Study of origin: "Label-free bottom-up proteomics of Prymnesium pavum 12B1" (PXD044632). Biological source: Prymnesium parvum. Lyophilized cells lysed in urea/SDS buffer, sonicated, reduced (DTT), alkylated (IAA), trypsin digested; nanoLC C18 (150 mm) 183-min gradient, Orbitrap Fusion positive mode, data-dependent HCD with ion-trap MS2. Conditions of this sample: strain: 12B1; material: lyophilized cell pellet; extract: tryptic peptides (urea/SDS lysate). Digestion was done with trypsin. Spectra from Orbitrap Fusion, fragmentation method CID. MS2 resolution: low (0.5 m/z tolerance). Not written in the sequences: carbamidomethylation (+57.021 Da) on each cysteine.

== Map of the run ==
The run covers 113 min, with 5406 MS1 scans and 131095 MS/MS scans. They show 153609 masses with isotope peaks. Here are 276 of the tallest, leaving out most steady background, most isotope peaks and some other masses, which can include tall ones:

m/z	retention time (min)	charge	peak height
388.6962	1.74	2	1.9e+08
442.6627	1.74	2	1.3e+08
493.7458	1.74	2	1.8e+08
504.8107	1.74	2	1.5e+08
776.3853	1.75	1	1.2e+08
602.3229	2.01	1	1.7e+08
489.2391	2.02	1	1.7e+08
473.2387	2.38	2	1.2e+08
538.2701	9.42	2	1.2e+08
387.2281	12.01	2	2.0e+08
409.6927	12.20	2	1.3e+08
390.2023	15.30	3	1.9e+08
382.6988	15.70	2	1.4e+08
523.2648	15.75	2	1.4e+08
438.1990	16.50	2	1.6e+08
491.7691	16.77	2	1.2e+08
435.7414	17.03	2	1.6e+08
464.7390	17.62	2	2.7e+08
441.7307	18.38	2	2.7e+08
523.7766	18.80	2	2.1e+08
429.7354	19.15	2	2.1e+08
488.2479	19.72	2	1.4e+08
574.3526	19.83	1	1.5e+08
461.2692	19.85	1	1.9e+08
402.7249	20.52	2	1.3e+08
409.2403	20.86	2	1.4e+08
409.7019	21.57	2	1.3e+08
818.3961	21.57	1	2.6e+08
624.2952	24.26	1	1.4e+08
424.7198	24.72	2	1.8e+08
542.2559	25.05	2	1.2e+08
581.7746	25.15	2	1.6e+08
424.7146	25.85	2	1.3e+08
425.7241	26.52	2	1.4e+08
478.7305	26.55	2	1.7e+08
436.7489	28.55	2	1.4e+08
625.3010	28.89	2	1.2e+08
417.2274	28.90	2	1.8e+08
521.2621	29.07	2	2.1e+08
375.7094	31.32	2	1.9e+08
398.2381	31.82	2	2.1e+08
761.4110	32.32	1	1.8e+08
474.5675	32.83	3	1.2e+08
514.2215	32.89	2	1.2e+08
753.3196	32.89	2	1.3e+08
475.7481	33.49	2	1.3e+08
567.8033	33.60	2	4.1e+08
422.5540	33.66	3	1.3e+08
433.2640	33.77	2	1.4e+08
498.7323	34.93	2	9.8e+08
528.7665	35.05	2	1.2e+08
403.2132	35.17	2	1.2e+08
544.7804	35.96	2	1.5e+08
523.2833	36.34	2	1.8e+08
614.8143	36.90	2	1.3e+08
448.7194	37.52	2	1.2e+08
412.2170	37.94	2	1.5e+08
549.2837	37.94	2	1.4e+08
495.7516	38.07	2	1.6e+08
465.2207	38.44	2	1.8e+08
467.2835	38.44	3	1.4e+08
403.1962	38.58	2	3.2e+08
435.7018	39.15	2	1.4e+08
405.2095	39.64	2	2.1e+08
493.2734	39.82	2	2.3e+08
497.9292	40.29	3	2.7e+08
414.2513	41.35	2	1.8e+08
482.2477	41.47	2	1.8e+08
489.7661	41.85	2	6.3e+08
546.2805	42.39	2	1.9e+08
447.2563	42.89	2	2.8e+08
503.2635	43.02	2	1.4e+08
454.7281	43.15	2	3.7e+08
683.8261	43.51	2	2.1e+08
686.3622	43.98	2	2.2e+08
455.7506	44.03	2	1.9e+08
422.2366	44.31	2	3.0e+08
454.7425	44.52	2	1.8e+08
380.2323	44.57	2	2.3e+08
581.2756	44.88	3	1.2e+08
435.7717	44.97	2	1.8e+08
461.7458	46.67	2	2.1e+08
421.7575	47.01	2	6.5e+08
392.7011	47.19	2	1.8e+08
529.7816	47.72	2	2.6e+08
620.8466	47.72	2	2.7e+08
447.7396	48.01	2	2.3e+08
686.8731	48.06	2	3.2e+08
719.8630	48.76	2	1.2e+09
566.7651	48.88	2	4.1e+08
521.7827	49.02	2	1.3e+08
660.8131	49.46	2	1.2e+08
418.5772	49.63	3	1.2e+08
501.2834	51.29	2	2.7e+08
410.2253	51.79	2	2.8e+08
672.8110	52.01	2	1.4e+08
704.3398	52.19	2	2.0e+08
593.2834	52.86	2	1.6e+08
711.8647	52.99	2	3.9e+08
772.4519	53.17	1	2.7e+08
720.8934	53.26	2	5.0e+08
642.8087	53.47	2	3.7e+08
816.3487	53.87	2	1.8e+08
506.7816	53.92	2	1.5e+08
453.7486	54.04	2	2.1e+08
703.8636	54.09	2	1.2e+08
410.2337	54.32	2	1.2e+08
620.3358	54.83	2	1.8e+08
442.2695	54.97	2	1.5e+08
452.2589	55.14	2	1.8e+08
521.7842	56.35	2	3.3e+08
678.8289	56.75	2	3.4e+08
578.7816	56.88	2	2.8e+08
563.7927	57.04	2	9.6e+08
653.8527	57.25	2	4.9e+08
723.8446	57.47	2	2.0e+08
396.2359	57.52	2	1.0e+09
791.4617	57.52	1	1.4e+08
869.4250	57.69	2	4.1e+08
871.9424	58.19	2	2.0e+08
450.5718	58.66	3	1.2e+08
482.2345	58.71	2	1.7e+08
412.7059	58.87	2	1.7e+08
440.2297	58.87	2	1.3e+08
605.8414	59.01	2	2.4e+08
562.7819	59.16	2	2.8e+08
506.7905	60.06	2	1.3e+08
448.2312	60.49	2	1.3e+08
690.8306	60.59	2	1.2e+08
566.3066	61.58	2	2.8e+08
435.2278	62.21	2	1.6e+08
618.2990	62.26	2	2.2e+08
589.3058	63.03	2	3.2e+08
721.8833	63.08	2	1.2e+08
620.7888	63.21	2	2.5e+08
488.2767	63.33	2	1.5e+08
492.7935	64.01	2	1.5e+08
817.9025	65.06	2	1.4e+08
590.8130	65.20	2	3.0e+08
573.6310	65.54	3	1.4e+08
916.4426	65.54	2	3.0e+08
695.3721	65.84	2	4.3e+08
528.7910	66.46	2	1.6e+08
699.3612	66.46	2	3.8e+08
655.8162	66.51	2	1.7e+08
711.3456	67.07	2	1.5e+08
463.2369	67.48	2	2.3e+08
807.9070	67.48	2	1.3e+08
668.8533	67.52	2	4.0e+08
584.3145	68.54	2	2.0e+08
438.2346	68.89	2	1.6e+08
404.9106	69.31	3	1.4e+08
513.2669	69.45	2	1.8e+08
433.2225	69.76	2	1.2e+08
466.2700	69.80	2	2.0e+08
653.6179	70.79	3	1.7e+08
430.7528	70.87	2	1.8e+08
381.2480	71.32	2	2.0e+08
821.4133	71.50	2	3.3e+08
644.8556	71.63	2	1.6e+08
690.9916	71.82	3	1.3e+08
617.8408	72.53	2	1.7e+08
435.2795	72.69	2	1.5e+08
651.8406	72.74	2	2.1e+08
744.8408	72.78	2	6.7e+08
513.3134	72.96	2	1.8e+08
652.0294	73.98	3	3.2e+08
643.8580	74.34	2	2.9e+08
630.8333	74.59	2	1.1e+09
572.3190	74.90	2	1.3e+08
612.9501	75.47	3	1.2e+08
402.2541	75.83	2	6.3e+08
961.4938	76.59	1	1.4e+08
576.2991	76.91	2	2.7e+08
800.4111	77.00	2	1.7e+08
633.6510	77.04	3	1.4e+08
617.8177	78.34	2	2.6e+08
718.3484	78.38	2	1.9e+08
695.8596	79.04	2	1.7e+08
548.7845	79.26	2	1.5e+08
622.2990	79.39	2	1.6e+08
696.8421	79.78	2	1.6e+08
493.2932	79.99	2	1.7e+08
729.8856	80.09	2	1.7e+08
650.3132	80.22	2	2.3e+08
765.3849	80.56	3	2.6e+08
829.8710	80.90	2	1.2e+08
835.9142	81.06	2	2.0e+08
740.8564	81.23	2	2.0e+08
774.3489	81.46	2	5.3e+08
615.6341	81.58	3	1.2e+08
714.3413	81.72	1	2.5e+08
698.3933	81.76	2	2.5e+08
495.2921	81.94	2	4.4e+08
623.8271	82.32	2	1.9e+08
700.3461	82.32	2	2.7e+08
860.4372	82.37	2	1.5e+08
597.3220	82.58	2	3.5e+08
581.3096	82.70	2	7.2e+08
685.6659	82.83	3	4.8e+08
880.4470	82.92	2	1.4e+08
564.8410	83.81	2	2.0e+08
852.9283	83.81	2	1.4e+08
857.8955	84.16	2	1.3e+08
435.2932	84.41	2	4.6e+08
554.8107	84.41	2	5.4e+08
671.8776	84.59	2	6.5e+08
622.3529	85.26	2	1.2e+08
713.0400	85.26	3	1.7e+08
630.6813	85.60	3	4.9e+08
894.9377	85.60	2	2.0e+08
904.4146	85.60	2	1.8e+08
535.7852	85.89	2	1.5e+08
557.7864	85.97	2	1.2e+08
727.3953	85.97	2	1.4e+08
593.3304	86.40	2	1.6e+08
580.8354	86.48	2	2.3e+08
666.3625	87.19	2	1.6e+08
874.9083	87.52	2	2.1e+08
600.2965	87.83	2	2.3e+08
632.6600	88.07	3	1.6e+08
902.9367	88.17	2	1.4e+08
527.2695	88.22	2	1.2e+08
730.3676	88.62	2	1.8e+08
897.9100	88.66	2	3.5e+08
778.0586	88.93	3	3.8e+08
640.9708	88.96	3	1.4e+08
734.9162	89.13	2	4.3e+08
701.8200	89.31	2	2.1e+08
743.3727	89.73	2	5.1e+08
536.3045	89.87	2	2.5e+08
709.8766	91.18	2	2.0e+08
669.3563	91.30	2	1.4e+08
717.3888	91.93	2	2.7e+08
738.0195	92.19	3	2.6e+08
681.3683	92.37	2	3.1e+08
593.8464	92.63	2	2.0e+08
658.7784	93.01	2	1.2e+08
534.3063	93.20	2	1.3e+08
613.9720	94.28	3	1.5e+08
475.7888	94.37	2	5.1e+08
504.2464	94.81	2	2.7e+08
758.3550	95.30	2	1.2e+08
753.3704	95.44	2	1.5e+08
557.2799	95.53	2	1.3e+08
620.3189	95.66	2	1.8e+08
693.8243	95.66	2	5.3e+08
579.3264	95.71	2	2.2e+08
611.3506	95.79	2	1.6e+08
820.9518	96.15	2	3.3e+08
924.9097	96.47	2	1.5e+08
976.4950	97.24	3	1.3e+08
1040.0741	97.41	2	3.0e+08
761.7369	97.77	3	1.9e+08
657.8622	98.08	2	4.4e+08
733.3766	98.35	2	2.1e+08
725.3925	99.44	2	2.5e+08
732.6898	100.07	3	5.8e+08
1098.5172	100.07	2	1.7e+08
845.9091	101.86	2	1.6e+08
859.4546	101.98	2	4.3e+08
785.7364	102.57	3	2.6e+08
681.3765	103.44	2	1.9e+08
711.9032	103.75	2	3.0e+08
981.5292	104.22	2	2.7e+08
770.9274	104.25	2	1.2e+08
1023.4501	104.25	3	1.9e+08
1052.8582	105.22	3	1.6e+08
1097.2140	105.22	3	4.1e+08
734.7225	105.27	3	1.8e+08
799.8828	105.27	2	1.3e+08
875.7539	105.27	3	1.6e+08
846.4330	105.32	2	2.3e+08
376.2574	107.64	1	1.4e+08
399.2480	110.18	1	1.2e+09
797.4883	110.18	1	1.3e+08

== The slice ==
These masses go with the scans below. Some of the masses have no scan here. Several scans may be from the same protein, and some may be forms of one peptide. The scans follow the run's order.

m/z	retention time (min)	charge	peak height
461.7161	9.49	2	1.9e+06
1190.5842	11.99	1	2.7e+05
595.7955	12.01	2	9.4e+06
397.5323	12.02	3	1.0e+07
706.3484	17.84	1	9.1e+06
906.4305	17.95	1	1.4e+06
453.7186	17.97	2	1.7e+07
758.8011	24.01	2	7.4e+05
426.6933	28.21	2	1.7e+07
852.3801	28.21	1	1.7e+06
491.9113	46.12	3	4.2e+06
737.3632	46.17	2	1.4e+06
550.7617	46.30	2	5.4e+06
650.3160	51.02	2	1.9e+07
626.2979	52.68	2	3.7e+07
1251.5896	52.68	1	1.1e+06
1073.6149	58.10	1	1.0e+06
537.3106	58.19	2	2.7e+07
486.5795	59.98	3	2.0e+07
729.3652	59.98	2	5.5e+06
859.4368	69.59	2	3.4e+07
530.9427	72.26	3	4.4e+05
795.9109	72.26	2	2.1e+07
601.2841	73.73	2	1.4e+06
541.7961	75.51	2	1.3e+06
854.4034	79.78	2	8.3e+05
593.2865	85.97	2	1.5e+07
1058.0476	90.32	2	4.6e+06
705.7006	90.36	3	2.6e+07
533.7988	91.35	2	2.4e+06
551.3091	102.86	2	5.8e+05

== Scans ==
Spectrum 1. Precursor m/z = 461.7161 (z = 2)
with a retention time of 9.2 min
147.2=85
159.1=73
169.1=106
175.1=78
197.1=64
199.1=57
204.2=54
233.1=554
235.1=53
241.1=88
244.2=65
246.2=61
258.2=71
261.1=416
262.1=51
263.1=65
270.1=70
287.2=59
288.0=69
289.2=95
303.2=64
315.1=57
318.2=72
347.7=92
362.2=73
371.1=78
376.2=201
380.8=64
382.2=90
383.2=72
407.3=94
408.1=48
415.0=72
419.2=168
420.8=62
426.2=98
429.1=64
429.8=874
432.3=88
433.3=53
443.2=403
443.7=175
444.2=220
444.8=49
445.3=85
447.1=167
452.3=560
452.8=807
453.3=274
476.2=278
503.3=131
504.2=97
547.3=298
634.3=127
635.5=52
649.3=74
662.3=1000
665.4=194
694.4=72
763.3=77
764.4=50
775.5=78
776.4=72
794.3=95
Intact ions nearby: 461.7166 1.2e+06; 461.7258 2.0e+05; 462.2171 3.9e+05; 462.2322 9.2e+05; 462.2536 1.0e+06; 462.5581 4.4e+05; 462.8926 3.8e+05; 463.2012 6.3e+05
Fragment assignments: {"147.2": "y1 +K", "204.2": "y2 +G", "362.2": "y4 +GT", "419.2": "y5 +G", "476.2": "y6 +G", "547.3": "y7 +A", "662.3": "y8 +D", "775.5": "y9 +L", "261.1": "b2 +M[+15.9949]L", "376.2": "b3 +D", "447.1": "b4 +A", "504.2": "b5 +G", "287.2": "y3-H2O", "429.1": "b4-H2O", "233.1": "a2", "452.8": "precursor-H2O++"}
Putative peptide: M[+15.9949]LDAGGGTGK (0.99)

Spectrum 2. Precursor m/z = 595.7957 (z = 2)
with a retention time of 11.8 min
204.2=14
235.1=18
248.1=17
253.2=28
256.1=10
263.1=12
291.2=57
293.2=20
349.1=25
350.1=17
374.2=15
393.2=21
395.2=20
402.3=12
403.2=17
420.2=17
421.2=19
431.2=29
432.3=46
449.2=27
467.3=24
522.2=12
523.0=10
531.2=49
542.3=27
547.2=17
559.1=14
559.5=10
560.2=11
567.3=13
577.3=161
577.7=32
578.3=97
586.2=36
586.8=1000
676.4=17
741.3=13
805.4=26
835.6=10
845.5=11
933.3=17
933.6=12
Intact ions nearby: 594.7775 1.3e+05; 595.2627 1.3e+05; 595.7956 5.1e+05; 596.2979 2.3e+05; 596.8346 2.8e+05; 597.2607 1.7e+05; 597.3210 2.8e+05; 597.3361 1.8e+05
Fragment assignments: {"432.3": "y4", "805.4": "y7 +EED", "467.3": "y8++ +K", "531.2": "y9++ +Q", "586.8": "precursor-H2O++"}
Putative peptide: EQKEEDAITK (0.99)

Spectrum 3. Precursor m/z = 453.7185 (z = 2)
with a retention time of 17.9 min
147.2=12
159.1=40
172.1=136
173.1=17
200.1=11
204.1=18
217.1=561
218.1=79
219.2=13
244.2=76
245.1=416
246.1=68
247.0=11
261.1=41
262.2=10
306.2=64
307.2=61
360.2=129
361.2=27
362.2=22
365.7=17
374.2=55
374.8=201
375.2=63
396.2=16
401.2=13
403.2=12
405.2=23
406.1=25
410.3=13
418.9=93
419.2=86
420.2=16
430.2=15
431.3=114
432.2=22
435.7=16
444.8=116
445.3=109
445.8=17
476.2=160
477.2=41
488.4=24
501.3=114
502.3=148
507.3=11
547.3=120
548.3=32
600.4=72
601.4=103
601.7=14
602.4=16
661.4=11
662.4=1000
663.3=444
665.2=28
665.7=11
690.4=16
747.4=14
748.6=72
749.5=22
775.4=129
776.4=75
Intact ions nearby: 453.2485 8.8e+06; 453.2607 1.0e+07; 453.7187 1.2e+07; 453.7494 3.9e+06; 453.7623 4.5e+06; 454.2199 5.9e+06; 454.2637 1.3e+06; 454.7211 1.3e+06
Compared with scan 1, this peptide measures about 16.00 Da lighter. Shared peaks include that scan's y4, y5, y6, y7, y8 and y9. Shifted by that mass: that scan's b2 to 245.1, b3 to 360.2, b4 to 431.3.
Fragment assignments: {"362.2": "y4", "419.2": "y5 +G", "476.2": "y6 +G", "547.3": "y7 +A", "662.4": "y8 +D", "775.4": "y9 +L", "245.1": "b2 +ML", "360.2": "b3 +D", "431.3": "b4 +A", "217.1": "a2", "444.8": "precursor-H2O++", "361.2": "b3 M+1", "420.2": "y5 M+1", "432.2": "b4 M+1", "477.2": "y6 M+1", "548.3": "y7 M+1", "663.3": "y8 M+1", "776.4": "y9 M+1"}
Putative peptide: MLDAGGGTGK (0.99)

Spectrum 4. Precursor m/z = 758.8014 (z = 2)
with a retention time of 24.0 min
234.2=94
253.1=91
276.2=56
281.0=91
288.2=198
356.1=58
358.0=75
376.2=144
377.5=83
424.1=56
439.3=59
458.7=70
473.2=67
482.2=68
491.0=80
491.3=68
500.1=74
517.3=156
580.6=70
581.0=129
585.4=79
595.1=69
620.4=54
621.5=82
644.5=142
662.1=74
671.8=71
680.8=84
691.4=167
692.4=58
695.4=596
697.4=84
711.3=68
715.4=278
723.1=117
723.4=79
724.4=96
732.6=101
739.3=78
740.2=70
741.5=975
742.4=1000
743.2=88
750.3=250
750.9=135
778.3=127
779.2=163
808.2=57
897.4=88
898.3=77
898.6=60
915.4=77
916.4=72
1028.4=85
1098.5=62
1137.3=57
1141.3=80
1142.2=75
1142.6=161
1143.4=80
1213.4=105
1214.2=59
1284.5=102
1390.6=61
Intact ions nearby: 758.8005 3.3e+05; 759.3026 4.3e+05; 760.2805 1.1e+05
Fragment assignments: {"234.2": "y2 +SK", "376.2": "y4 +AA", "491.3": "y5 +D", "620.4": "y6 +E", "691.4": "y7 +A", "778.3": "y8 +S", "915.4": "y9 +H", "358.0": "b3 +[+27.9949]-EAE", "739.3": "b6 +EDH", "897.4": "b8 +SA", "288.2": "y3-NH3", "473.2": "y5-H2O", "1142.6": "y11-NH3", "711.3": "a6", "692.4": "y7 M+1"}
Putative peptide: [+27.9949]-EAEEDHSAEDAASK (0.85)

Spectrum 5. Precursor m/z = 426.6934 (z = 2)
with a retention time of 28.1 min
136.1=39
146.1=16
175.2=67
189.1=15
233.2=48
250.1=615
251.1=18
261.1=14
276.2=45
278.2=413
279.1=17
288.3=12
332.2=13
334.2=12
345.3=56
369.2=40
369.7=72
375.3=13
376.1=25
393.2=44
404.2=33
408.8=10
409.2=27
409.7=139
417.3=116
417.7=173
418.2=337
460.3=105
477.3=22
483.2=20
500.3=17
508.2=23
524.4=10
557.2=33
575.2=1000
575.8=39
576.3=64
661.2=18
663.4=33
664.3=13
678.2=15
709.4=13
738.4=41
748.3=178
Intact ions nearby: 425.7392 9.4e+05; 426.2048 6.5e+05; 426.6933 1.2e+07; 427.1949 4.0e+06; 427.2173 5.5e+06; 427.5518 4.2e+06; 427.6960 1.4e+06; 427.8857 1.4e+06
Fragment assignments: {"175.2": "y1 +R", "288.3": "y2 +I", "345.3": "y3 +G", "460.3": "y4 +D", "575.2": "y5 +D", "738.4": "y6 +Y", "369.7": "y6++", "278.2": "b2 +NY", "393.2": "b3 +D", "508.2": "b4 +D", "557.2": "y5-H2O", "376.1": "b3-NH3", "250.1": "a2", "417.7": "precursor-H2O++", "136.1": "immonium Y"}
Putative peptide: NYDDGIR (0.99)

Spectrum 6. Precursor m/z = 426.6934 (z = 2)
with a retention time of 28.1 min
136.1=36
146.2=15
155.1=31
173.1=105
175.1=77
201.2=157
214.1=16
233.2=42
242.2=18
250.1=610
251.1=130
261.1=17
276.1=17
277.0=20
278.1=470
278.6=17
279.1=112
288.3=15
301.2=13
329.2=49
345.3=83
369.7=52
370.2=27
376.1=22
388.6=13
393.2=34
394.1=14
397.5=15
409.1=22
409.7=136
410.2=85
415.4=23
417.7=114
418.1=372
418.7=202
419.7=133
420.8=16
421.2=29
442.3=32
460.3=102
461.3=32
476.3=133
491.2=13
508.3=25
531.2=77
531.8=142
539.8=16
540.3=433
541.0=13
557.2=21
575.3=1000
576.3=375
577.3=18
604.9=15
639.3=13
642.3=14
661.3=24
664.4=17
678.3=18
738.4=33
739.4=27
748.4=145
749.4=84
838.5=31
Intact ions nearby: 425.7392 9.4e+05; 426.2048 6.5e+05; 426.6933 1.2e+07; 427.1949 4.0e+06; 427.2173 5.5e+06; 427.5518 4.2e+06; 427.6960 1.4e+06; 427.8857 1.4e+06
The same precursor as scan 5 and at about the same time. Recurring here: that scan's b3, b4, y1, y3, y4, y5, y6 and y6++.
Fragment assignments: {"175.1": "y1 +R", "345.3": "y3 +GI", "460.3": "y4 +D", "575.3": "y5 +D", "738.4": "y6 +Y", "369.7": "y6++", "278.1": "b2 +NY", "393.2": "b3 +D", "508.3": "b4 +D", "442.3": "y4-H2O", "557.2": "y5-H2O", "376.1": "b3-NH3", "661.3": "b6-NH3", "250.1": "a2", "418.1": "precursor-H2O++", "136.1": "immonium Y", "461.3": "y4 M+1", "576.3": "y5 M+1"}
Putative peptide: NYDDGIR (0.99)

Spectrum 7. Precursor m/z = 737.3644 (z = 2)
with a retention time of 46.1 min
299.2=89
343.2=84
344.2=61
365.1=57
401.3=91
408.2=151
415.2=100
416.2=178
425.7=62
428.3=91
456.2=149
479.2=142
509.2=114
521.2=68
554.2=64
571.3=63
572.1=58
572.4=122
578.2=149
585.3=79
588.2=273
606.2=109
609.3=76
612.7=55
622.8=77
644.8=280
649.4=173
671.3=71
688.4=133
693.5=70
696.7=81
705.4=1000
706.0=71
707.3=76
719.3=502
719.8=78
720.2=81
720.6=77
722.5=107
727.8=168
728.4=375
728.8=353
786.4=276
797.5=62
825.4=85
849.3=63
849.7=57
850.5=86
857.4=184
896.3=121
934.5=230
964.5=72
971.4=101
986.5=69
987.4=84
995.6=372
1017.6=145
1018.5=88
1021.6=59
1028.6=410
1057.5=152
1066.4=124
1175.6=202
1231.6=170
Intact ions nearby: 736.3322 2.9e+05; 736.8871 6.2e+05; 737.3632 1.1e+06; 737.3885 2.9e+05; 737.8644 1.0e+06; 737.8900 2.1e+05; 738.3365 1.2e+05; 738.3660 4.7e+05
Fragment assignments: {"408.2": "y4", "479.2": "y5 +A", "578.2": "y6 +V", "649.4": "y7 +A", "786.4": "y8 +H", "857.4": "y9 +A", "971.4": "y10 +N", "1028.6": "y11 +G", "1175.6": "y12 +F", "588.2": "y12++", "644.8": "y13++ +L", "299.2": "b3 +ANL", "688.4": "b7", "825.4": "b8 +H", "896.3": "b9 +A", "995.6": "b10 +V", "1066.4": "b11 +A", "428.3": "b4-H2O", "671.3": "b7-NH3", "797.5": "a8", "728.4": "precursor-H2O++"}
Putative peptide: ANLFGNAHAVAGGM[+15.9949]K (0.99)

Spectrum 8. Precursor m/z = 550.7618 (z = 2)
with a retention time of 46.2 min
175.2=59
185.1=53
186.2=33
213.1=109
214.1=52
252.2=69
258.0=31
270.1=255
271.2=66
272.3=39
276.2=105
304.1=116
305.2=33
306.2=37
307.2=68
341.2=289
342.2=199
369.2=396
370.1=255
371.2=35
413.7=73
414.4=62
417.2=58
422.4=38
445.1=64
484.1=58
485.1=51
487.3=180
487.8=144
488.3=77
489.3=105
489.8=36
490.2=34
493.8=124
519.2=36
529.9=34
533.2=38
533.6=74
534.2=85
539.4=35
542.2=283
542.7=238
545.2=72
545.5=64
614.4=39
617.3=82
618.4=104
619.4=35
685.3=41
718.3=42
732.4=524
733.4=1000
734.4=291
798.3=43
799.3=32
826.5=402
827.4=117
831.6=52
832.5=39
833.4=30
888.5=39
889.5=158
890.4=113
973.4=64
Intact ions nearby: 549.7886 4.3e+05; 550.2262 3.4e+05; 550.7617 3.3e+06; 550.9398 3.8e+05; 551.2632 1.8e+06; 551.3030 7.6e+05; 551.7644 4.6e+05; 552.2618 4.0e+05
Fragment assignments: {"175.2": "y1 +R", "304.1": "y2 +E", "417.2": "y3 +I", "617.3": "y5 +EA", "732.4": "y6 +D", "888.5": "y8 +GV", "213.1": "b2 +DP", "270.1": "b3 +G", "369.2": "b4 +V", "484.1": "b5 +D", "252.2": "b3-H2O", "185.1": "a2", "341.2": "a4", "542.7": "precursor-NH3++"}
Putative peptide: DPGVDEAIER (0.99)

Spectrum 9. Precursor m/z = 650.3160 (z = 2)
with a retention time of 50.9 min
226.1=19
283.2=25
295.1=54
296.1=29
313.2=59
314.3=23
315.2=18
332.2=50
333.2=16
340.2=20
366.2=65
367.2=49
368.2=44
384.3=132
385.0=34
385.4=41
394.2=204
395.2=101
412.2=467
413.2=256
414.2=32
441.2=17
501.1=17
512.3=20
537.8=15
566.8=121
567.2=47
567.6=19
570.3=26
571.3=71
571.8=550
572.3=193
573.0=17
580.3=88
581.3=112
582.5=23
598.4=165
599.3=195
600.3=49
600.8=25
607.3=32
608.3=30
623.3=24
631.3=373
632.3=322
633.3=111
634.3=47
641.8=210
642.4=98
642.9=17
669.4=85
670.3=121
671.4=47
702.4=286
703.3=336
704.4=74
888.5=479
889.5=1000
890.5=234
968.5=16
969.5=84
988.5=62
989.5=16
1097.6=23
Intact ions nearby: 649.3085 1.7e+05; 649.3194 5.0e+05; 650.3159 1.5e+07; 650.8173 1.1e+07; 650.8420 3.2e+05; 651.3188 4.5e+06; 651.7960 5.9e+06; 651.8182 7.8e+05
Fragment assignments: {"332.2": "y3 +QGK", "631.3": "y6 +PSD", "702.4": "y7 +A", "888.5": "y8 +W", "571.3": "y11++ +PGV", "313.2": "b4", "412.2": "b5 +V", "598.4": "b6 +W", "669.4": "b7 +A", "968.5": "b10 +PSD", "969.5": "y9-H2O", "295.1": "b4-H2O", "394.2": "b5-H2O", "580.3": "b6-H2O", "384.3": "a5", "570.3": "a6"}
Putative peptide: TGPGVWAPSDQGK (0.99)

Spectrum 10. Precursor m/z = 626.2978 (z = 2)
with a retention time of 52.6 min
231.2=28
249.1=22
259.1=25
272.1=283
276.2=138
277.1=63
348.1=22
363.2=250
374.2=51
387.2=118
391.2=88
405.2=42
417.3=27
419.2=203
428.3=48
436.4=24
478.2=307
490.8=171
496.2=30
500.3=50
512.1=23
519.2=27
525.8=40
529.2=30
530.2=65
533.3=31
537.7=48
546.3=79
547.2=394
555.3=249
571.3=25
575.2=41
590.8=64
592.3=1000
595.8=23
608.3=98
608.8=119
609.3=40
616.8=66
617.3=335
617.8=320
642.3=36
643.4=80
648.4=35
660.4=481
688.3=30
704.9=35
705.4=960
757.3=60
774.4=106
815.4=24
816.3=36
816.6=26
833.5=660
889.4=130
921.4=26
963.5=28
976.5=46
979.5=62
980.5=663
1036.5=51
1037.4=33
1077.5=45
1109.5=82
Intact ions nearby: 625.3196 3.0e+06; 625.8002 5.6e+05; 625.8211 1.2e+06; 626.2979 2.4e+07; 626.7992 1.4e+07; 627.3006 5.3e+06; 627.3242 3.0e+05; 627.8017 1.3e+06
Fragment assignments: {"276.2": "y2 +TR", "363.2": "y3 +S", "478.2": "y4 +D", "592.3": "y5 +N", "705.4": "y6 +L", "833.5": "y7 +Q", "417.3": "y7++", "980.5": "y8 +F", "490.8": "y8++", "1109.5": "y9 +E", "555.3": "y9++", "590.8": "y10++ +A", "272.1": "b3 +AAE", "419.2": "b4 +F", "547.2": "b5 +Q", "660.4": "b6 +L", "774.4": "b7 +N", "889.4": "b8 +D", "976.5": "b9 +S", "1077.5": "b10 +T", "259.1": "y2-NH3", "575.2": "y5-NH3", "688.3": "y6-NH3", "815.4": "y7-H2O", "963.5": "y8-NH3", "529.2": "b5-H2O", "530.2": "b5-NH3", "642.3": "b6-H2O", "643.4": "b6-NH3", "757.3": "b7-NH3", "391.2": "a4", "519.2": "a5", "617.3": "precursor-H2O++"}
Putative peptide: AAEFQLNDSTR (0.99)

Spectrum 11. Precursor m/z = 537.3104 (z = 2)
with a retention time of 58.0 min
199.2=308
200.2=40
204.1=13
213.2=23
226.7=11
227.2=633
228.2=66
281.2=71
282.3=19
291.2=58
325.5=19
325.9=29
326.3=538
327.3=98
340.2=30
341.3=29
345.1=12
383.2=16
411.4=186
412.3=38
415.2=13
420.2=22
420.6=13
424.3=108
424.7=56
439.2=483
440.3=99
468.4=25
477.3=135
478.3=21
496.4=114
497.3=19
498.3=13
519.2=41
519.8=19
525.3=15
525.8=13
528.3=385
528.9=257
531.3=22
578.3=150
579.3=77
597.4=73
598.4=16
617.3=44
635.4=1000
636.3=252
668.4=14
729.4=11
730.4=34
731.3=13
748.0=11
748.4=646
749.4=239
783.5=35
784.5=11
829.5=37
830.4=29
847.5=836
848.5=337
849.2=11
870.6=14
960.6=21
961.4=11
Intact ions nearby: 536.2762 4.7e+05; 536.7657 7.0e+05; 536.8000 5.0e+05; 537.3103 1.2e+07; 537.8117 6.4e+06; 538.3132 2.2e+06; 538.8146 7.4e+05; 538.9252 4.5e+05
Fragment assignments: {"204.1": "y2 +GK", "291.2": "y3 +S", "420.2": "y4 +E", "477.3": "y5 +G", "578.3": "y6 +T", "635.4": "y7 +G", "748.4": "y8 +L", "847.5": "y9 +V", "424.3": "y9++", "960.6": "y10 +L", "227.2": "b2 +LL", "326.3": "b3 +V", "439.2": "b4 +L", "496.4": "b5 +G", "597.4": "b6 +T", "783.5": "b8 +GE", "617.3": "y7-H2O", "730.4": "y8-H2O", "829.5": "y9-H2O", "199.2": "a2", "411.4": "a4", "468.4": "a5", "528.3": "precursor-H2O++", "440.3": "b4 M+1", "497.3": "b5 M+1", "598.4": "b6 M+1", "636.3": "y7 M+1", "731.3": "y8-H2O M+1", "749.4": "y8 M+1", "784.5": "b8 M+1", "848.5": "y9 M+1"}
Putative peptide: LLVLGTGESGK (0.99)

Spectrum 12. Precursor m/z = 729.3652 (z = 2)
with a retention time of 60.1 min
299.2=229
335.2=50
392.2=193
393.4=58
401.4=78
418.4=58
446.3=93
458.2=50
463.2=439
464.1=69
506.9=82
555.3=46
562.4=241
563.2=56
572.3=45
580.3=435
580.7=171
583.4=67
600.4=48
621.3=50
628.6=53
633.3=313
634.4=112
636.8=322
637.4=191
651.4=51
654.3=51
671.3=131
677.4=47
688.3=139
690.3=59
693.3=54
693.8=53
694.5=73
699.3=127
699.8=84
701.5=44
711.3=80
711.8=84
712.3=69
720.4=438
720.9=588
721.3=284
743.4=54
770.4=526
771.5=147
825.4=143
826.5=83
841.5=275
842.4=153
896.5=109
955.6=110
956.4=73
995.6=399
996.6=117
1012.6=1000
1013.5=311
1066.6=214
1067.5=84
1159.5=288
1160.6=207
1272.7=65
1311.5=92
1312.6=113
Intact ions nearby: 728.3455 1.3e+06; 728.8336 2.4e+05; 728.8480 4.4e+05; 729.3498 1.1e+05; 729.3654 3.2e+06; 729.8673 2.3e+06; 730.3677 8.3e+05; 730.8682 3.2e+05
Against scan 7, the neutral mass is about 16.00 Da lighter. Shared peaks include that scan's b3, b7, b8, b9, b10 and b11. Shifted by that mass: scan 7's y4 to 392.2, y5 to 463.2, y6 to 562.4, y7 to 633.3, y8 to 770.4.
Fragment assignments: {"335.2": "y3 +GMK", "392.2": "y4 +G", "463.2": "y5 +A", "562.4": "y6 +V", "633.3": "y7 +A", "770.4": "y8 +H", "841.5": "y9 +A", "955.6": "y10 +N", "1012.6": "y11 +G", "506.9": "y11++", "1159.5": "y12 +F", "580.3": "y12++", "1272.7": "y13 +L", "636.8": "y13++", "693.8": "y14++ +N", "299.2": "b3 +ANL", "446.3": "b4 +F", "688.3": "b7 +GNA", "825.4": "b8 +H", "896.5": "b9 +A", "995.6": "b10 +V", "1066.6": "b11 +A", "1311.5": "b14 +GGM", "600.4": "b6-NH3", "671.3": "b7-NH3", "720.9": "precursor-H2O++", "393.4": "y4 M+1", "464.1": "y5 M+1", "563.2": "y6 M+1", "634.4": "y7 M+1", "771.5": "y8 M+1", "826.5": "b8 M+1", "842.4": "y9 M+1", "956.4": "y10 M+1", "996.6": "b10 M+1", "1013.5": "y11 M+1", "1067.5": "b11 M+1", "1160.6": "y12 M+1"}
Putative peptide: ANLFGNAHAVAGGMK (0.99)

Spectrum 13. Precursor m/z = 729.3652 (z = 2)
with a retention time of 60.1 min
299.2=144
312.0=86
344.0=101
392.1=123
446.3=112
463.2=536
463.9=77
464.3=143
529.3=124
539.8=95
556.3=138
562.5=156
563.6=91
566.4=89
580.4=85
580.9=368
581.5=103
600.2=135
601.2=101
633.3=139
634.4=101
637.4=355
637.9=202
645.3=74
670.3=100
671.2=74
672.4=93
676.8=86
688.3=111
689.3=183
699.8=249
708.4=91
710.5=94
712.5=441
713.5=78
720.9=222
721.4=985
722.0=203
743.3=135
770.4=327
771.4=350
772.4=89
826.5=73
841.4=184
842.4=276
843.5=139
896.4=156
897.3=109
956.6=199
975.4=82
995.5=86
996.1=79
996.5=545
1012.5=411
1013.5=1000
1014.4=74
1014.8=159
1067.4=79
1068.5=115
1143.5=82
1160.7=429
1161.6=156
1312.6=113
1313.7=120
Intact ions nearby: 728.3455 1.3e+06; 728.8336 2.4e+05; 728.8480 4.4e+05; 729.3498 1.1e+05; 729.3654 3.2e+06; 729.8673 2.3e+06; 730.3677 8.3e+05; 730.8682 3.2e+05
The same precursor as scan 12 and at about the same time. Recurring here: scan 12's b10, y4, y5, y7, y8, y9, y11 and y12++.
Fragment assignments: {"392.1": "y4", "463.2": "y5 +A", "633.3": "y7 +AV", "770.4": "y8 +H", "841.4": "y9 +A", "1012.5": "y11 +GN", "580.4": "y12++ +F", "299.2": "b3 +ANL", "446.3": "b4 +F", "688.3": "b7 +GNA", "896.4": "b9 +HA", "995.5": "b10 +V", "600.2": "b6-NH3", "670.3": "b7-H2O", "562.5": "b12++ or y6", "897.3": "b9 M+1"}
Putative peptide: ANLFGNAHAVAGGMK (0.98)

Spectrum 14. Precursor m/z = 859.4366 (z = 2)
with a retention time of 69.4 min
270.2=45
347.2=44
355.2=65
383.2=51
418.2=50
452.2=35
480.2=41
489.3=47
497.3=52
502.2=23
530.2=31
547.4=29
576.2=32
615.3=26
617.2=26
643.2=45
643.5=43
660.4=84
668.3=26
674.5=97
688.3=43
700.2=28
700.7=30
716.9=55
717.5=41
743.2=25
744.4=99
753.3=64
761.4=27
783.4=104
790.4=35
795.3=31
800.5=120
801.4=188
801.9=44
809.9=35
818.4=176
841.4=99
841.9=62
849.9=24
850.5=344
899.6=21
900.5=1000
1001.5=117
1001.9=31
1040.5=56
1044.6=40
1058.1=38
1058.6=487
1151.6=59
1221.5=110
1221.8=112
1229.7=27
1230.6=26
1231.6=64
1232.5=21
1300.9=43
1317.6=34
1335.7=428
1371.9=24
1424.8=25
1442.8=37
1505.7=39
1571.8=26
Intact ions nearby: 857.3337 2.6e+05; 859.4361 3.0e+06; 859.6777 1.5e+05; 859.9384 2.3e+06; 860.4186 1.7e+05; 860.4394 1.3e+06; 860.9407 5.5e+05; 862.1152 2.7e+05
Fragment assignments: {"347.2": "y3 +AEK", "418.2": "y4 +A", "489.3": "y5 +A", "617.2": "y6 +Q", "674.5": "y7 +G", "900.5": "y9 +PE", "1001.5": "y10 +T", "1058.6": "y11 +G", "1221.5": "y12 +Y", "1335.7": "y13 +N", "1505.7": "y15 +GI", "809.9": "y16++ +L", "270.2": "b3 +VLG", "383.2": "b4 +I", "497.3": "b5 +N", "660.4": "b6 +Y", "717.5": "b7 +G", "818.4": "b8 +T", "1044.6": "b10 +PE", "1229.7": "b12 +GQ", "1442.8": "b15 +AAA", "1571.8": "b16 +E", "1040.5": "y11-H2O", "1317.6": "y13-H2O", "744.4": "y15-H2O++", "480.2": "b5-NH3", "800.5": "b8-H2O", "801.4": "b8-NH3", "1424.8": "b15-H2O", "355.2": "a4", "790.4": "a8", "850.5": "precursor-H2O++"}
Putative peptide: VLGINYGTPEGQAAAEK (0.99)

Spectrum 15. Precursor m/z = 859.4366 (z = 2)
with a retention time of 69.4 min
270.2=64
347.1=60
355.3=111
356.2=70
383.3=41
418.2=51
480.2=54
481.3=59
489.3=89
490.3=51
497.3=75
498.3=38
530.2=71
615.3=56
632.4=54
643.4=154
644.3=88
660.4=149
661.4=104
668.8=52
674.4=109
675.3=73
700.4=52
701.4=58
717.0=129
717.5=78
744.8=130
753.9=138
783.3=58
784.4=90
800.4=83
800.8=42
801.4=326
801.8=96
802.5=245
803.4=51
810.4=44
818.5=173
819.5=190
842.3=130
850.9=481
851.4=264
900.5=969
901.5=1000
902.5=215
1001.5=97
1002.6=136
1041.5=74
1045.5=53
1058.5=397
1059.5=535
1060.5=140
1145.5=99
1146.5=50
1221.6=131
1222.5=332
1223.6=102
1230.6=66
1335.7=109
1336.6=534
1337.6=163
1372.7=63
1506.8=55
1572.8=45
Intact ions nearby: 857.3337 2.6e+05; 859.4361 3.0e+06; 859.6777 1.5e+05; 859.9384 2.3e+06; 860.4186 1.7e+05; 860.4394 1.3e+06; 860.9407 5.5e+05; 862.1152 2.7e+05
Same precursor as scan 14 and at about the same time. Recurring here: scan 14's y4, y5, y7, y9, y10, y11, y12 and y13.
Fragment assignments: {"347.1": "y3 +AEK", "418.2": "y4 +A", "489.3": "y5 +A", "674.4": "y7 +GQ", "900.5": "y9 +PE", "1001.5": "y10 +T", "1058.5": "y11 +G", "1221.6": "y12 +Y", "1335.7": "y13 +N", "270.2": "b3 +VLG", "383.3": "b4 +I", "497.3": "b5 +N", "660.4": "b6 +Y", "717.5": "b7 +G", "818.5": "b8 +T", "1041.5": "y11-NH3", "480.2": "b5-NH3", "643.4": "b6-NH3", "700.4": "b7-NH3", "800.4": "b8-H2O", "355.3": "a4", "632.4": "a6", "801.4": "b8-NH3 or y16-H2O++", "850.9": "precursor-H2O++", "851.4": "precursor-NH3++"}
Putative peptide: VLGINYGTPEGQAAAEK (0.99)

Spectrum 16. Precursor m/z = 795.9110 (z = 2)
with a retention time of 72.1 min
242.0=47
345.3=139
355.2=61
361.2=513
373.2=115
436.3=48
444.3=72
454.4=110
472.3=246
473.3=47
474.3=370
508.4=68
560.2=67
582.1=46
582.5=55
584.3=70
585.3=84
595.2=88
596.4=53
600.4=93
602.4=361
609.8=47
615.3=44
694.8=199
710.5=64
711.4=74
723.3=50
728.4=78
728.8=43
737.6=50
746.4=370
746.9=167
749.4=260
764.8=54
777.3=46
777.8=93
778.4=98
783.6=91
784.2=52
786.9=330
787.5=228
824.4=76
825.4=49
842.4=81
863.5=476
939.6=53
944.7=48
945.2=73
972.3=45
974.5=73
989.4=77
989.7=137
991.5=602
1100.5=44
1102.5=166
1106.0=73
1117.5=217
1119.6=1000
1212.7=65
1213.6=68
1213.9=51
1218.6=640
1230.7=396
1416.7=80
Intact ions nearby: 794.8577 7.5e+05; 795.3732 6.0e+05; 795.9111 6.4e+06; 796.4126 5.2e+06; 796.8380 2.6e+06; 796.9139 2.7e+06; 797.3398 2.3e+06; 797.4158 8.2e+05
Fragment assignments: {"361.2": "y3 +GER", "474.3": "y4 +I", "602.4": "y5 +Q", "749.4": "y6 +F", "863.5": "y7 +N", "991.5": "y8 +Q", "1119.6": "y9 +Q", "560.2": "y9++", "1218.6": "y10 +V", "609.8": "y10++", "694.8": "y12++ +GI", "373.2": "b4", "472.3": "b5 +V", "600.4": "b6 +Q", "728.4": "b7 +Q", "842.4": "b8 +N", "989.7": "b9 +F", "1117.5": "b10 +Q", "1230.7": "b11 +I", "1416.7": "b13 +GE", "584.3": "y5-H2O", "585.3": "y5-NH3", "974.5": "y8-NH3", "1102.5": "y9-NH3", "242.0": "b3-H2O", "355.2": "b4-H2O", "454.4": "b5-H2O", "582.5": "b6-H2O", "710.5": "b7-H2O", "711.4": "b7-NH3", "824.4": "b8-H2O", "1100.5": "b10-NH3", "1212.7": "b11-H2O", "1213.6": "b11-NH3", "345.3": "a4", "444.3": "a5", "786.9": "precursor-H2O++", "473.3": "b5 M+1"}
Putative peptide: TTGIVQQNFQIGER (0.99)

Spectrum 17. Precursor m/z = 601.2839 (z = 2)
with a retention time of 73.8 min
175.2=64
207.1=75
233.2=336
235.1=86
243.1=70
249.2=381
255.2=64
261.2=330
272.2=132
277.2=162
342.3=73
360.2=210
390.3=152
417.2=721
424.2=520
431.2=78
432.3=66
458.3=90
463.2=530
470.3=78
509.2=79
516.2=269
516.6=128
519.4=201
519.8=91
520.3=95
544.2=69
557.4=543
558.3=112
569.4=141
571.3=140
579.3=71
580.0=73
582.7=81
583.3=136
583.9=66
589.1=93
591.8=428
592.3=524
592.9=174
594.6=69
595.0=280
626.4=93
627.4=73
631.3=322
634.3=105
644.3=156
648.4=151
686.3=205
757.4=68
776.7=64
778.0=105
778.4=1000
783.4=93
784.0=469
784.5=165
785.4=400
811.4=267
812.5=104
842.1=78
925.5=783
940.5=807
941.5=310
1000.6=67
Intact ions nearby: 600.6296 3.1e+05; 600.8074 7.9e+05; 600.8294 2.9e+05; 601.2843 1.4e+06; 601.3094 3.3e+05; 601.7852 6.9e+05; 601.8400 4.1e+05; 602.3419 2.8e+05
Fragment assignments: {"175.2": "y1 +R", "360.2": "y3 +GQ", "417.2": "y4 +G", "516.2": "y5 +V", "631.3": "y6 +D", "778.4": "y7 +F", "925.5": "y8 +M[+15.9949]", "463.2": "y8++", "519.8": "y9++ +L", "277.2": "b2 +YL", "424.2": "b3 +M[+15.9949]", "571.3": "b4 +F", "686.3": "b5 +D", "785.4": "b6 +V", "342.3": "y3-H2O", "249.2": "a2", "757.4": "a6", "592.3": "precursor-H2O++"}
Putative peptide: YLM[+15.9949]FDVGGQR (0.99)

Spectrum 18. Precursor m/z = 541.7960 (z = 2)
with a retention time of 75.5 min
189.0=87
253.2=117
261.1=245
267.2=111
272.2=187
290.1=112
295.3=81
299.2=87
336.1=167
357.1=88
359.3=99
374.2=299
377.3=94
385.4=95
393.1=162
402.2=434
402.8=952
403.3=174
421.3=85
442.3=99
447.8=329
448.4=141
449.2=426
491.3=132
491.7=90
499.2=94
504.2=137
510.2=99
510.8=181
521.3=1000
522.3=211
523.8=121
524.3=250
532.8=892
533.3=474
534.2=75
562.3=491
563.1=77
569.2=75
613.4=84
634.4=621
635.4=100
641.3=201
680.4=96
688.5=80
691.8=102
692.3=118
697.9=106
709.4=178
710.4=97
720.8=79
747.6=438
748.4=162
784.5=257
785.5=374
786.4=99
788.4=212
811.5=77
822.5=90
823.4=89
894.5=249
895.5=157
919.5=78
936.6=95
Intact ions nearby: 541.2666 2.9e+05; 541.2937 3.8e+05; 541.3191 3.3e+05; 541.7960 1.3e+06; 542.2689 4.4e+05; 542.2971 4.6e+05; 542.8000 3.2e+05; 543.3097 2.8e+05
Fragment assignments: {"261.1": "y2 +NK", "374.2": "y3 +L", "521.3": "y4 +F", "634.4": "y5 +L", "747.6": "y6 +I", "894.5": "y7 +M[+15.9949]", "447.8": "y7++", "491.3": "y8++ +S", "189.0": "b2 +TS", "336.1": "b3 +M[+15.9949]", "449.2": "b4 +I", "562.3": "b5 +L", "709.4": "b6 +F", "822.5": "b7 +L", "936.6": "b8 +N", "504.2": "y4-NH3", "919.5": "b8-NH3", "532.8": "precursor-H2O++", "522.3": "y4 M+1", "635.4": "y5 M+1", "710.4": "b6 M+1", "748.4": "y6 M+1", "895.5": "y7 M+1"}
Putative peptide: TSM[+15.9949]ILFLNK (0.99)

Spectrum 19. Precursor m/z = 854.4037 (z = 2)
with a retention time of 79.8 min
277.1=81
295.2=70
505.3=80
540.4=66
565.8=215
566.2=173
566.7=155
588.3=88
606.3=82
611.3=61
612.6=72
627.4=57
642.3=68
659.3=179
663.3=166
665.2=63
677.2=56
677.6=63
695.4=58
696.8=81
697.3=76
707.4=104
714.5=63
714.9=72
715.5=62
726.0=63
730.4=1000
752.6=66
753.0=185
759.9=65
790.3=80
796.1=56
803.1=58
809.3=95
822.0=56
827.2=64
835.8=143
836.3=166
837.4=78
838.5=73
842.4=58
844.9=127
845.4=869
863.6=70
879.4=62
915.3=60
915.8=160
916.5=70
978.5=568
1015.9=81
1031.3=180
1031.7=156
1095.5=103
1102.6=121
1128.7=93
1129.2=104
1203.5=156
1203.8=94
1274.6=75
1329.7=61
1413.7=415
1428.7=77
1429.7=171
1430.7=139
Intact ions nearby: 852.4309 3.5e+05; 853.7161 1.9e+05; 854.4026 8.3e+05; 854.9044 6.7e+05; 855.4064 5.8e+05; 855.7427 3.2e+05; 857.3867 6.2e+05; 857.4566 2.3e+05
Fragment assignments: {"730.4": "y7", "1031.3": "y9 +WD", "1102.6": "y10 +A", "1413.7": "y13 +PLT", "707.4": "y13++", "295.2": "b2 +[+27.9949]-EH", "606.3": "b5 +PLT", "677.2": "b6 +A", "863.6": "b7 +W", "978.5": "b8 +D", "1274.6": "b11 +PQA", "277.1": "b2-H2O", "588.3": "b5-H2O", "659.3": "b6-H2O", "505.3": "y5 or b4", "1203.5": "y11 or b10"}
Putative peptide: [+27.9949]-EHPLTAWDPQATTGR (0.80)

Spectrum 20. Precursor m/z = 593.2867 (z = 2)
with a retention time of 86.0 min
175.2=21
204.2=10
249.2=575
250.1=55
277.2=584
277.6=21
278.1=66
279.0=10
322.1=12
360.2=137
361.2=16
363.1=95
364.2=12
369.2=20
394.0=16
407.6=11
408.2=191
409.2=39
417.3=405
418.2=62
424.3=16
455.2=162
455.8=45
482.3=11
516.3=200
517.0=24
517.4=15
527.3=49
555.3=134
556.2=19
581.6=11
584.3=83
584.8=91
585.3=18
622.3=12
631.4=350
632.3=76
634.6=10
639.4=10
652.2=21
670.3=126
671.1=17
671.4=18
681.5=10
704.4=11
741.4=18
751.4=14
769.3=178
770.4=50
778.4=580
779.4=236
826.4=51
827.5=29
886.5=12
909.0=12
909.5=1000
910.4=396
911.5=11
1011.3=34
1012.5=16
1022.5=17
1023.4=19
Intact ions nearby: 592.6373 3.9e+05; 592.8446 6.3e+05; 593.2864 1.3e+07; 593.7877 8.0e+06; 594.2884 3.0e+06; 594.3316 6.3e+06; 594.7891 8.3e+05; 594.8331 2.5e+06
Against scan 17, the neutral mass is about 15.99 Da lighter. The peaks in common include scan 17's b2, y1, y3, y4, y5, y6 and y7. Shifted by that mass: that scan's b3 to 408.2, b4 to 555.3, b5 to 670.3, b6 to 769.3, y8 to 909.5.
Fragment assignments: {"175.2": "y1 +R", "360.2": "y3 +GQ", "417.3": "y4 +G", "516.3": "y5 +V", "631.4": "y6 +D", "778.4": "y7 +F", "909.5": "y8 +M", "455.2": "y8++", "277.2": "b2 +YL", "408.2": "b3 +M", "555.3": "b4 +F", "670.3": "b5 +D", "769.3": "b6 +V", "826.4": "b7 +G", "652.2": "b5-H2O", "249.2": "a2", "527.3": "a4", "584.3": "precursor-H2O++", "361.2": "y3 M+1", "409.2": "b3 M+1", "418.2": "y4 M+1", "556.2": "b4 M+1", "632.3": "y6 M+1", "671.1": "b5 M+1", "770.4": "b6 M+1", "779.4": "y7 M+1", "827.5": "b7 M+1", "910.4": "y8 M+1"}
Putative peptide: YLMFDVGGQR (0.99)

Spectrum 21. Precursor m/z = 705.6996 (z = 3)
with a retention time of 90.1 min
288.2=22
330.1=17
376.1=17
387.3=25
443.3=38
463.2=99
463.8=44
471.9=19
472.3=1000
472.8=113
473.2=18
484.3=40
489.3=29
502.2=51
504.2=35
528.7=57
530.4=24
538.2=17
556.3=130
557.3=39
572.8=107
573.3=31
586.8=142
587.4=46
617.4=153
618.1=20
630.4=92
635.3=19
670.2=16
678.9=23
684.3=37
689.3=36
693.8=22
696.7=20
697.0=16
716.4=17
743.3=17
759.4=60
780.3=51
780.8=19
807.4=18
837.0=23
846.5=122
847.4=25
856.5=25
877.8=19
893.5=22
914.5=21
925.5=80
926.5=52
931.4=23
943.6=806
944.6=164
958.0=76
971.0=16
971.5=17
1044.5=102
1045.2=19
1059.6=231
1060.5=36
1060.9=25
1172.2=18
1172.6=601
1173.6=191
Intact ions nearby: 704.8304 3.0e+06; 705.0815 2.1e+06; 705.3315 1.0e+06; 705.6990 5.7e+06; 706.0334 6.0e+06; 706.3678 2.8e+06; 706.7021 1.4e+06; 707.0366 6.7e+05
Fragment assignments: {"288.2": "y2 +LR", "387.3": "y3 +V", "502.2": "y4 +D", "630.4": "y5 +Q", "759.4": "y6 +E", "846.5": "y7 +S", "943.6": "y8 +P", "472.3": "y8++", "528.7": "y9++ +L", "780.3": "y13++", "837.0": "y14++ +L", "893.5": "y15++ +L", "958.0": "y16++ +E", "330.1": "b3 +AEE", "443.3": "b4 +L", "556.3": "b5 +L", "684.3": "b6 +K", "1059.6": "b9 +PDY", "530.4": "b9++", "1172.6": "b10 +L", "586.8": "b10++", "678.9": "b12++ +PS", "914.5": "b16++", "484.3": "y4-H2O", "925.5": "y8-H2O", "557.3": "b5 M+1", "847.4": "y7 M+1", "944.6": "y8 M+1", "1060.5": "b9 M+1", "1173.6": "b10 M+1"}
Putative peptide: AEELLKPDYLPSEQDVLR (0.99)

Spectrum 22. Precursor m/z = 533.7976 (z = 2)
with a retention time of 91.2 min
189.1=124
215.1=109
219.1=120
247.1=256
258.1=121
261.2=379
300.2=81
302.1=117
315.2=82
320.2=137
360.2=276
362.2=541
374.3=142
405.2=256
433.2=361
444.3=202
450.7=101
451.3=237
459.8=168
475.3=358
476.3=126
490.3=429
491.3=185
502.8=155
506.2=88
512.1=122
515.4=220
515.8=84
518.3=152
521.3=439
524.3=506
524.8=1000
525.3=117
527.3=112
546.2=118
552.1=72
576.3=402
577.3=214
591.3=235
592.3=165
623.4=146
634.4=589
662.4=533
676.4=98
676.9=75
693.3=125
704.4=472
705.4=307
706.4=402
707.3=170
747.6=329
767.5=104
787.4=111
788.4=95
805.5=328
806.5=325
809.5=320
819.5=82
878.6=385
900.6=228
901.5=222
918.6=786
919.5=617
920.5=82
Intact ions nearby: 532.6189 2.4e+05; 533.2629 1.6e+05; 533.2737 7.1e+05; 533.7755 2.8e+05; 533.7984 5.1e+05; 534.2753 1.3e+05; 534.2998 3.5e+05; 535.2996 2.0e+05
Relative to scan 18, the neutral mass is about 16.00 Da lighter. Shared peaks include scan 18's b2, y2, y3, y4, y5 and y6. Moved by the same mass: scan 18's b3 to 320.2, b4 to 433.2, b5 to 546.2, b6 to 693.3, y7 to 878.6.
Fragment assignments: {"261.2": "y2 +NK", "374.3": "y3 +L", "521.3": "y4 +F", "634.4": "y5 +L", "747.6": "y6 +I", "878.6": "y7 +M", "189.1": "b2 +TS", "320.2": "b3 +M", "433.2": "b4 +I", "546.2": "b5 +L", "693.3": "b6 +F", "302.1": "b3-H2O", "405.2": "a4", "524.8": "precursor-H2O++"}
Putative peptide: TSMILFLNK (0.99)

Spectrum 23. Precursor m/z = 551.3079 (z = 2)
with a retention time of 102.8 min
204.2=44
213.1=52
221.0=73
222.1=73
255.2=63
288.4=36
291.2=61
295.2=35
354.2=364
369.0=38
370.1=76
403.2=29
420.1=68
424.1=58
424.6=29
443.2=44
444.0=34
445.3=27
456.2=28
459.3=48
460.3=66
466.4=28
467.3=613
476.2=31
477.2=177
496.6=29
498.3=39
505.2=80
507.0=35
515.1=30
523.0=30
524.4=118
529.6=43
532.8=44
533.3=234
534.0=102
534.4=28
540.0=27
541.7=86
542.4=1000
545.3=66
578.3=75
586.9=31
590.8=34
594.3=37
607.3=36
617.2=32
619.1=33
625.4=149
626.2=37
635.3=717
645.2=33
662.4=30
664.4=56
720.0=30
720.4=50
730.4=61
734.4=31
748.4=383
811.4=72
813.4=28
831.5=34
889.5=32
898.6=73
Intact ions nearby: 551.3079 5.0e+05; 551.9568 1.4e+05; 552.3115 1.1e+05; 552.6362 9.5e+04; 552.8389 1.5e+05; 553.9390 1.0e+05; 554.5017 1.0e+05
Relative to scan 11, the neutral mass is about 28.00 Da heavier. Shared peaks include scan 11's y2, y3, y5, y6, y7 and y8. Moved by the same mass: that scan's b2 to 255.2, b3 to 354.2, b4 to 467.3, b5 to 524.4, b6 to 625.4.
Fragment assignments: {"204.2": "y2 +GK", "291.2": "y3 +S", "477.2": "y5 +GE", "578.3": "y6 +T", "635.3": "y7 +G", "748.4": "y8 +L", "255.2": "b2 +[+27.9949]-LL", "354.2": "b3 +V", "467.3": "b4 +L", "524.4": "b5 +G", "625.4": "b6 +T", "811.4": "b8 +GE", "898.6": "b9 +S", "403.2": "y4-NH3", "459.3": "y5-H2O", "730.4": "y8-H2O", "664.4": "b7-H2O", "542.4": "precursor-H2O++", "626.2": "b6 M+1"}
Putative peptide: [+27.9949]-LLVLGTGESGK (0.90)

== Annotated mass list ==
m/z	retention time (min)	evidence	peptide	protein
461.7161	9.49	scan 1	M[+15.9949]LDAGGGTGK	Uncharacterized protein (A0AB34JTT7)
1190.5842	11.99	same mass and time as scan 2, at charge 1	EQKEEDAITK	Uncharacterized protein (A0AB34JTT7)
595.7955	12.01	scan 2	EQKEEDAITK	Uncharacterized protein (A0AB34JTT7)
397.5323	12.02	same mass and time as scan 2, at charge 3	EQKEEDAITK	Uncharacterized protein (A0AB34JTT7)
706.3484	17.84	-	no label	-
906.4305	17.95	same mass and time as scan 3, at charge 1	MLDAGGGTGK	Uncharacterized protein (A0AB34JTT7)
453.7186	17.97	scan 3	MLDAGGGTGK	Uncharacterized protein (A0AB34JTT7)
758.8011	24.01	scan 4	[+27.9949]-EAEEDHSAEDAASK	Uncharacterized protein (A0AB34JTT7)
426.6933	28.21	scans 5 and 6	NYDDGIR	Uncharacterized protein (A0AB34JTT7)
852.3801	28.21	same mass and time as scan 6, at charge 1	NYDDGIR	Uncharacterized protein (A0AB34JTT7)
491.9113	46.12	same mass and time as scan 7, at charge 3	ANLFGNAHAVAGGM[+15.9949]K	Uncharacterized protein (A0AB34JTT7)
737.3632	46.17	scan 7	ANLFGNAHAVAGGM[+15.9949]K	Uncharacterized protein (A0AB34JTT7)
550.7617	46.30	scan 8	DPGVDEAIER	Uncharacterized protein (A0AB34JTT7)
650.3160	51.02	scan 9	TGPGVWAPSDQGK	Uncharacterized protein (A0AB34JTT7)
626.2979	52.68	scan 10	AAEFQLNDSTR	Uncharacterized protein (A0AB34JTT7)
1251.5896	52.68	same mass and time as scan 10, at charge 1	AAEFQLNDSTR	Uncharacterized protein (A0AB34JTT7)
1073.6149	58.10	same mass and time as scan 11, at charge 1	LLVLGTGESGK	Uncharacterized protein (A0AB34JTT7)
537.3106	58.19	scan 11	LLVLGTGESGK	Uncharacterized protein (A0AB34JTT7)
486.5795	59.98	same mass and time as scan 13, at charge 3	ANLFGNAHAVAGGMK	Uncharacterized protein (A0AB34JTT7)
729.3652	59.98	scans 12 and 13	ANLFGNAHAVAGGMK	Uncharacterized protein (A0AB34JTT7)
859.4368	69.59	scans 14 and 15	VLGINYGTPEGQAAAEK	Uncharacterized protein (A0AB34JTT7)
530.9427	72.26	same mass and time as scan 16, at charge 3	TTGIVQQNFQIGER	Uncharacterized protein (A0AB34JTT7)
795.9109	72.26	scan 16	TTGIVQQNFQIGER	Uncharacterized protein (A0AB34JTT7)
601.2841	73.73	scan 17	YLM[+15.9949]FDVGGQR	Uncharacterized protein (A0AB34JTT7)
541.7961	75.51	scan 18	TSM[+15.9949]ILFLNK	Uncharacterized protein (A0AB34JTT7)
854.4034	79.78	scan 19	[+27.9949]-EHPLTAWDPQATTGR (uncertain)	Uncharacterized protein (A0AB34JTT7), if the peptide is right
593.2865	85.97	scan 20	YLMFDVGGQR	Uncharacterized protein (A0AB34JTT7)
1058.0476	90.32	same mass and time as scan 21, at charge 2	AEELLKPDYLPSEQDVLR	Uncharacterized protein (A0AB34JTT7)
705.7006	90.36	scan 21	AEELLKPDYLPSEQDVLR	Uncharacterized protein (A0AB34JTT7)
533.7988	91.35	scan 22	TSMILFLNK	Uncharacterized protein (A0AB34JTT7)
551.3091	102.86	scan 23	[+27.9949]-LLVLGTGESGK	Uncharacterized protein (A0AB34JTT7)

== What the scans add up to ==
- Scans 1, 2, 3, 4, 5, 6, 7, 8, 9, 10, 11, 12, 13, 14, 15, 16, 17, 18, 20, 21, 22 and 23: 14 peptides of Uncharacterized protein (AB1Y20_019981, A0AB34JTT7). These scans cover residues 8-21, 30-50, 76-107, 133-153, 159-176, 181-194, 196-205, 262-270, 299-305, 363-372 and 377-389 of its 876 residues. Scan 19 may belong here too.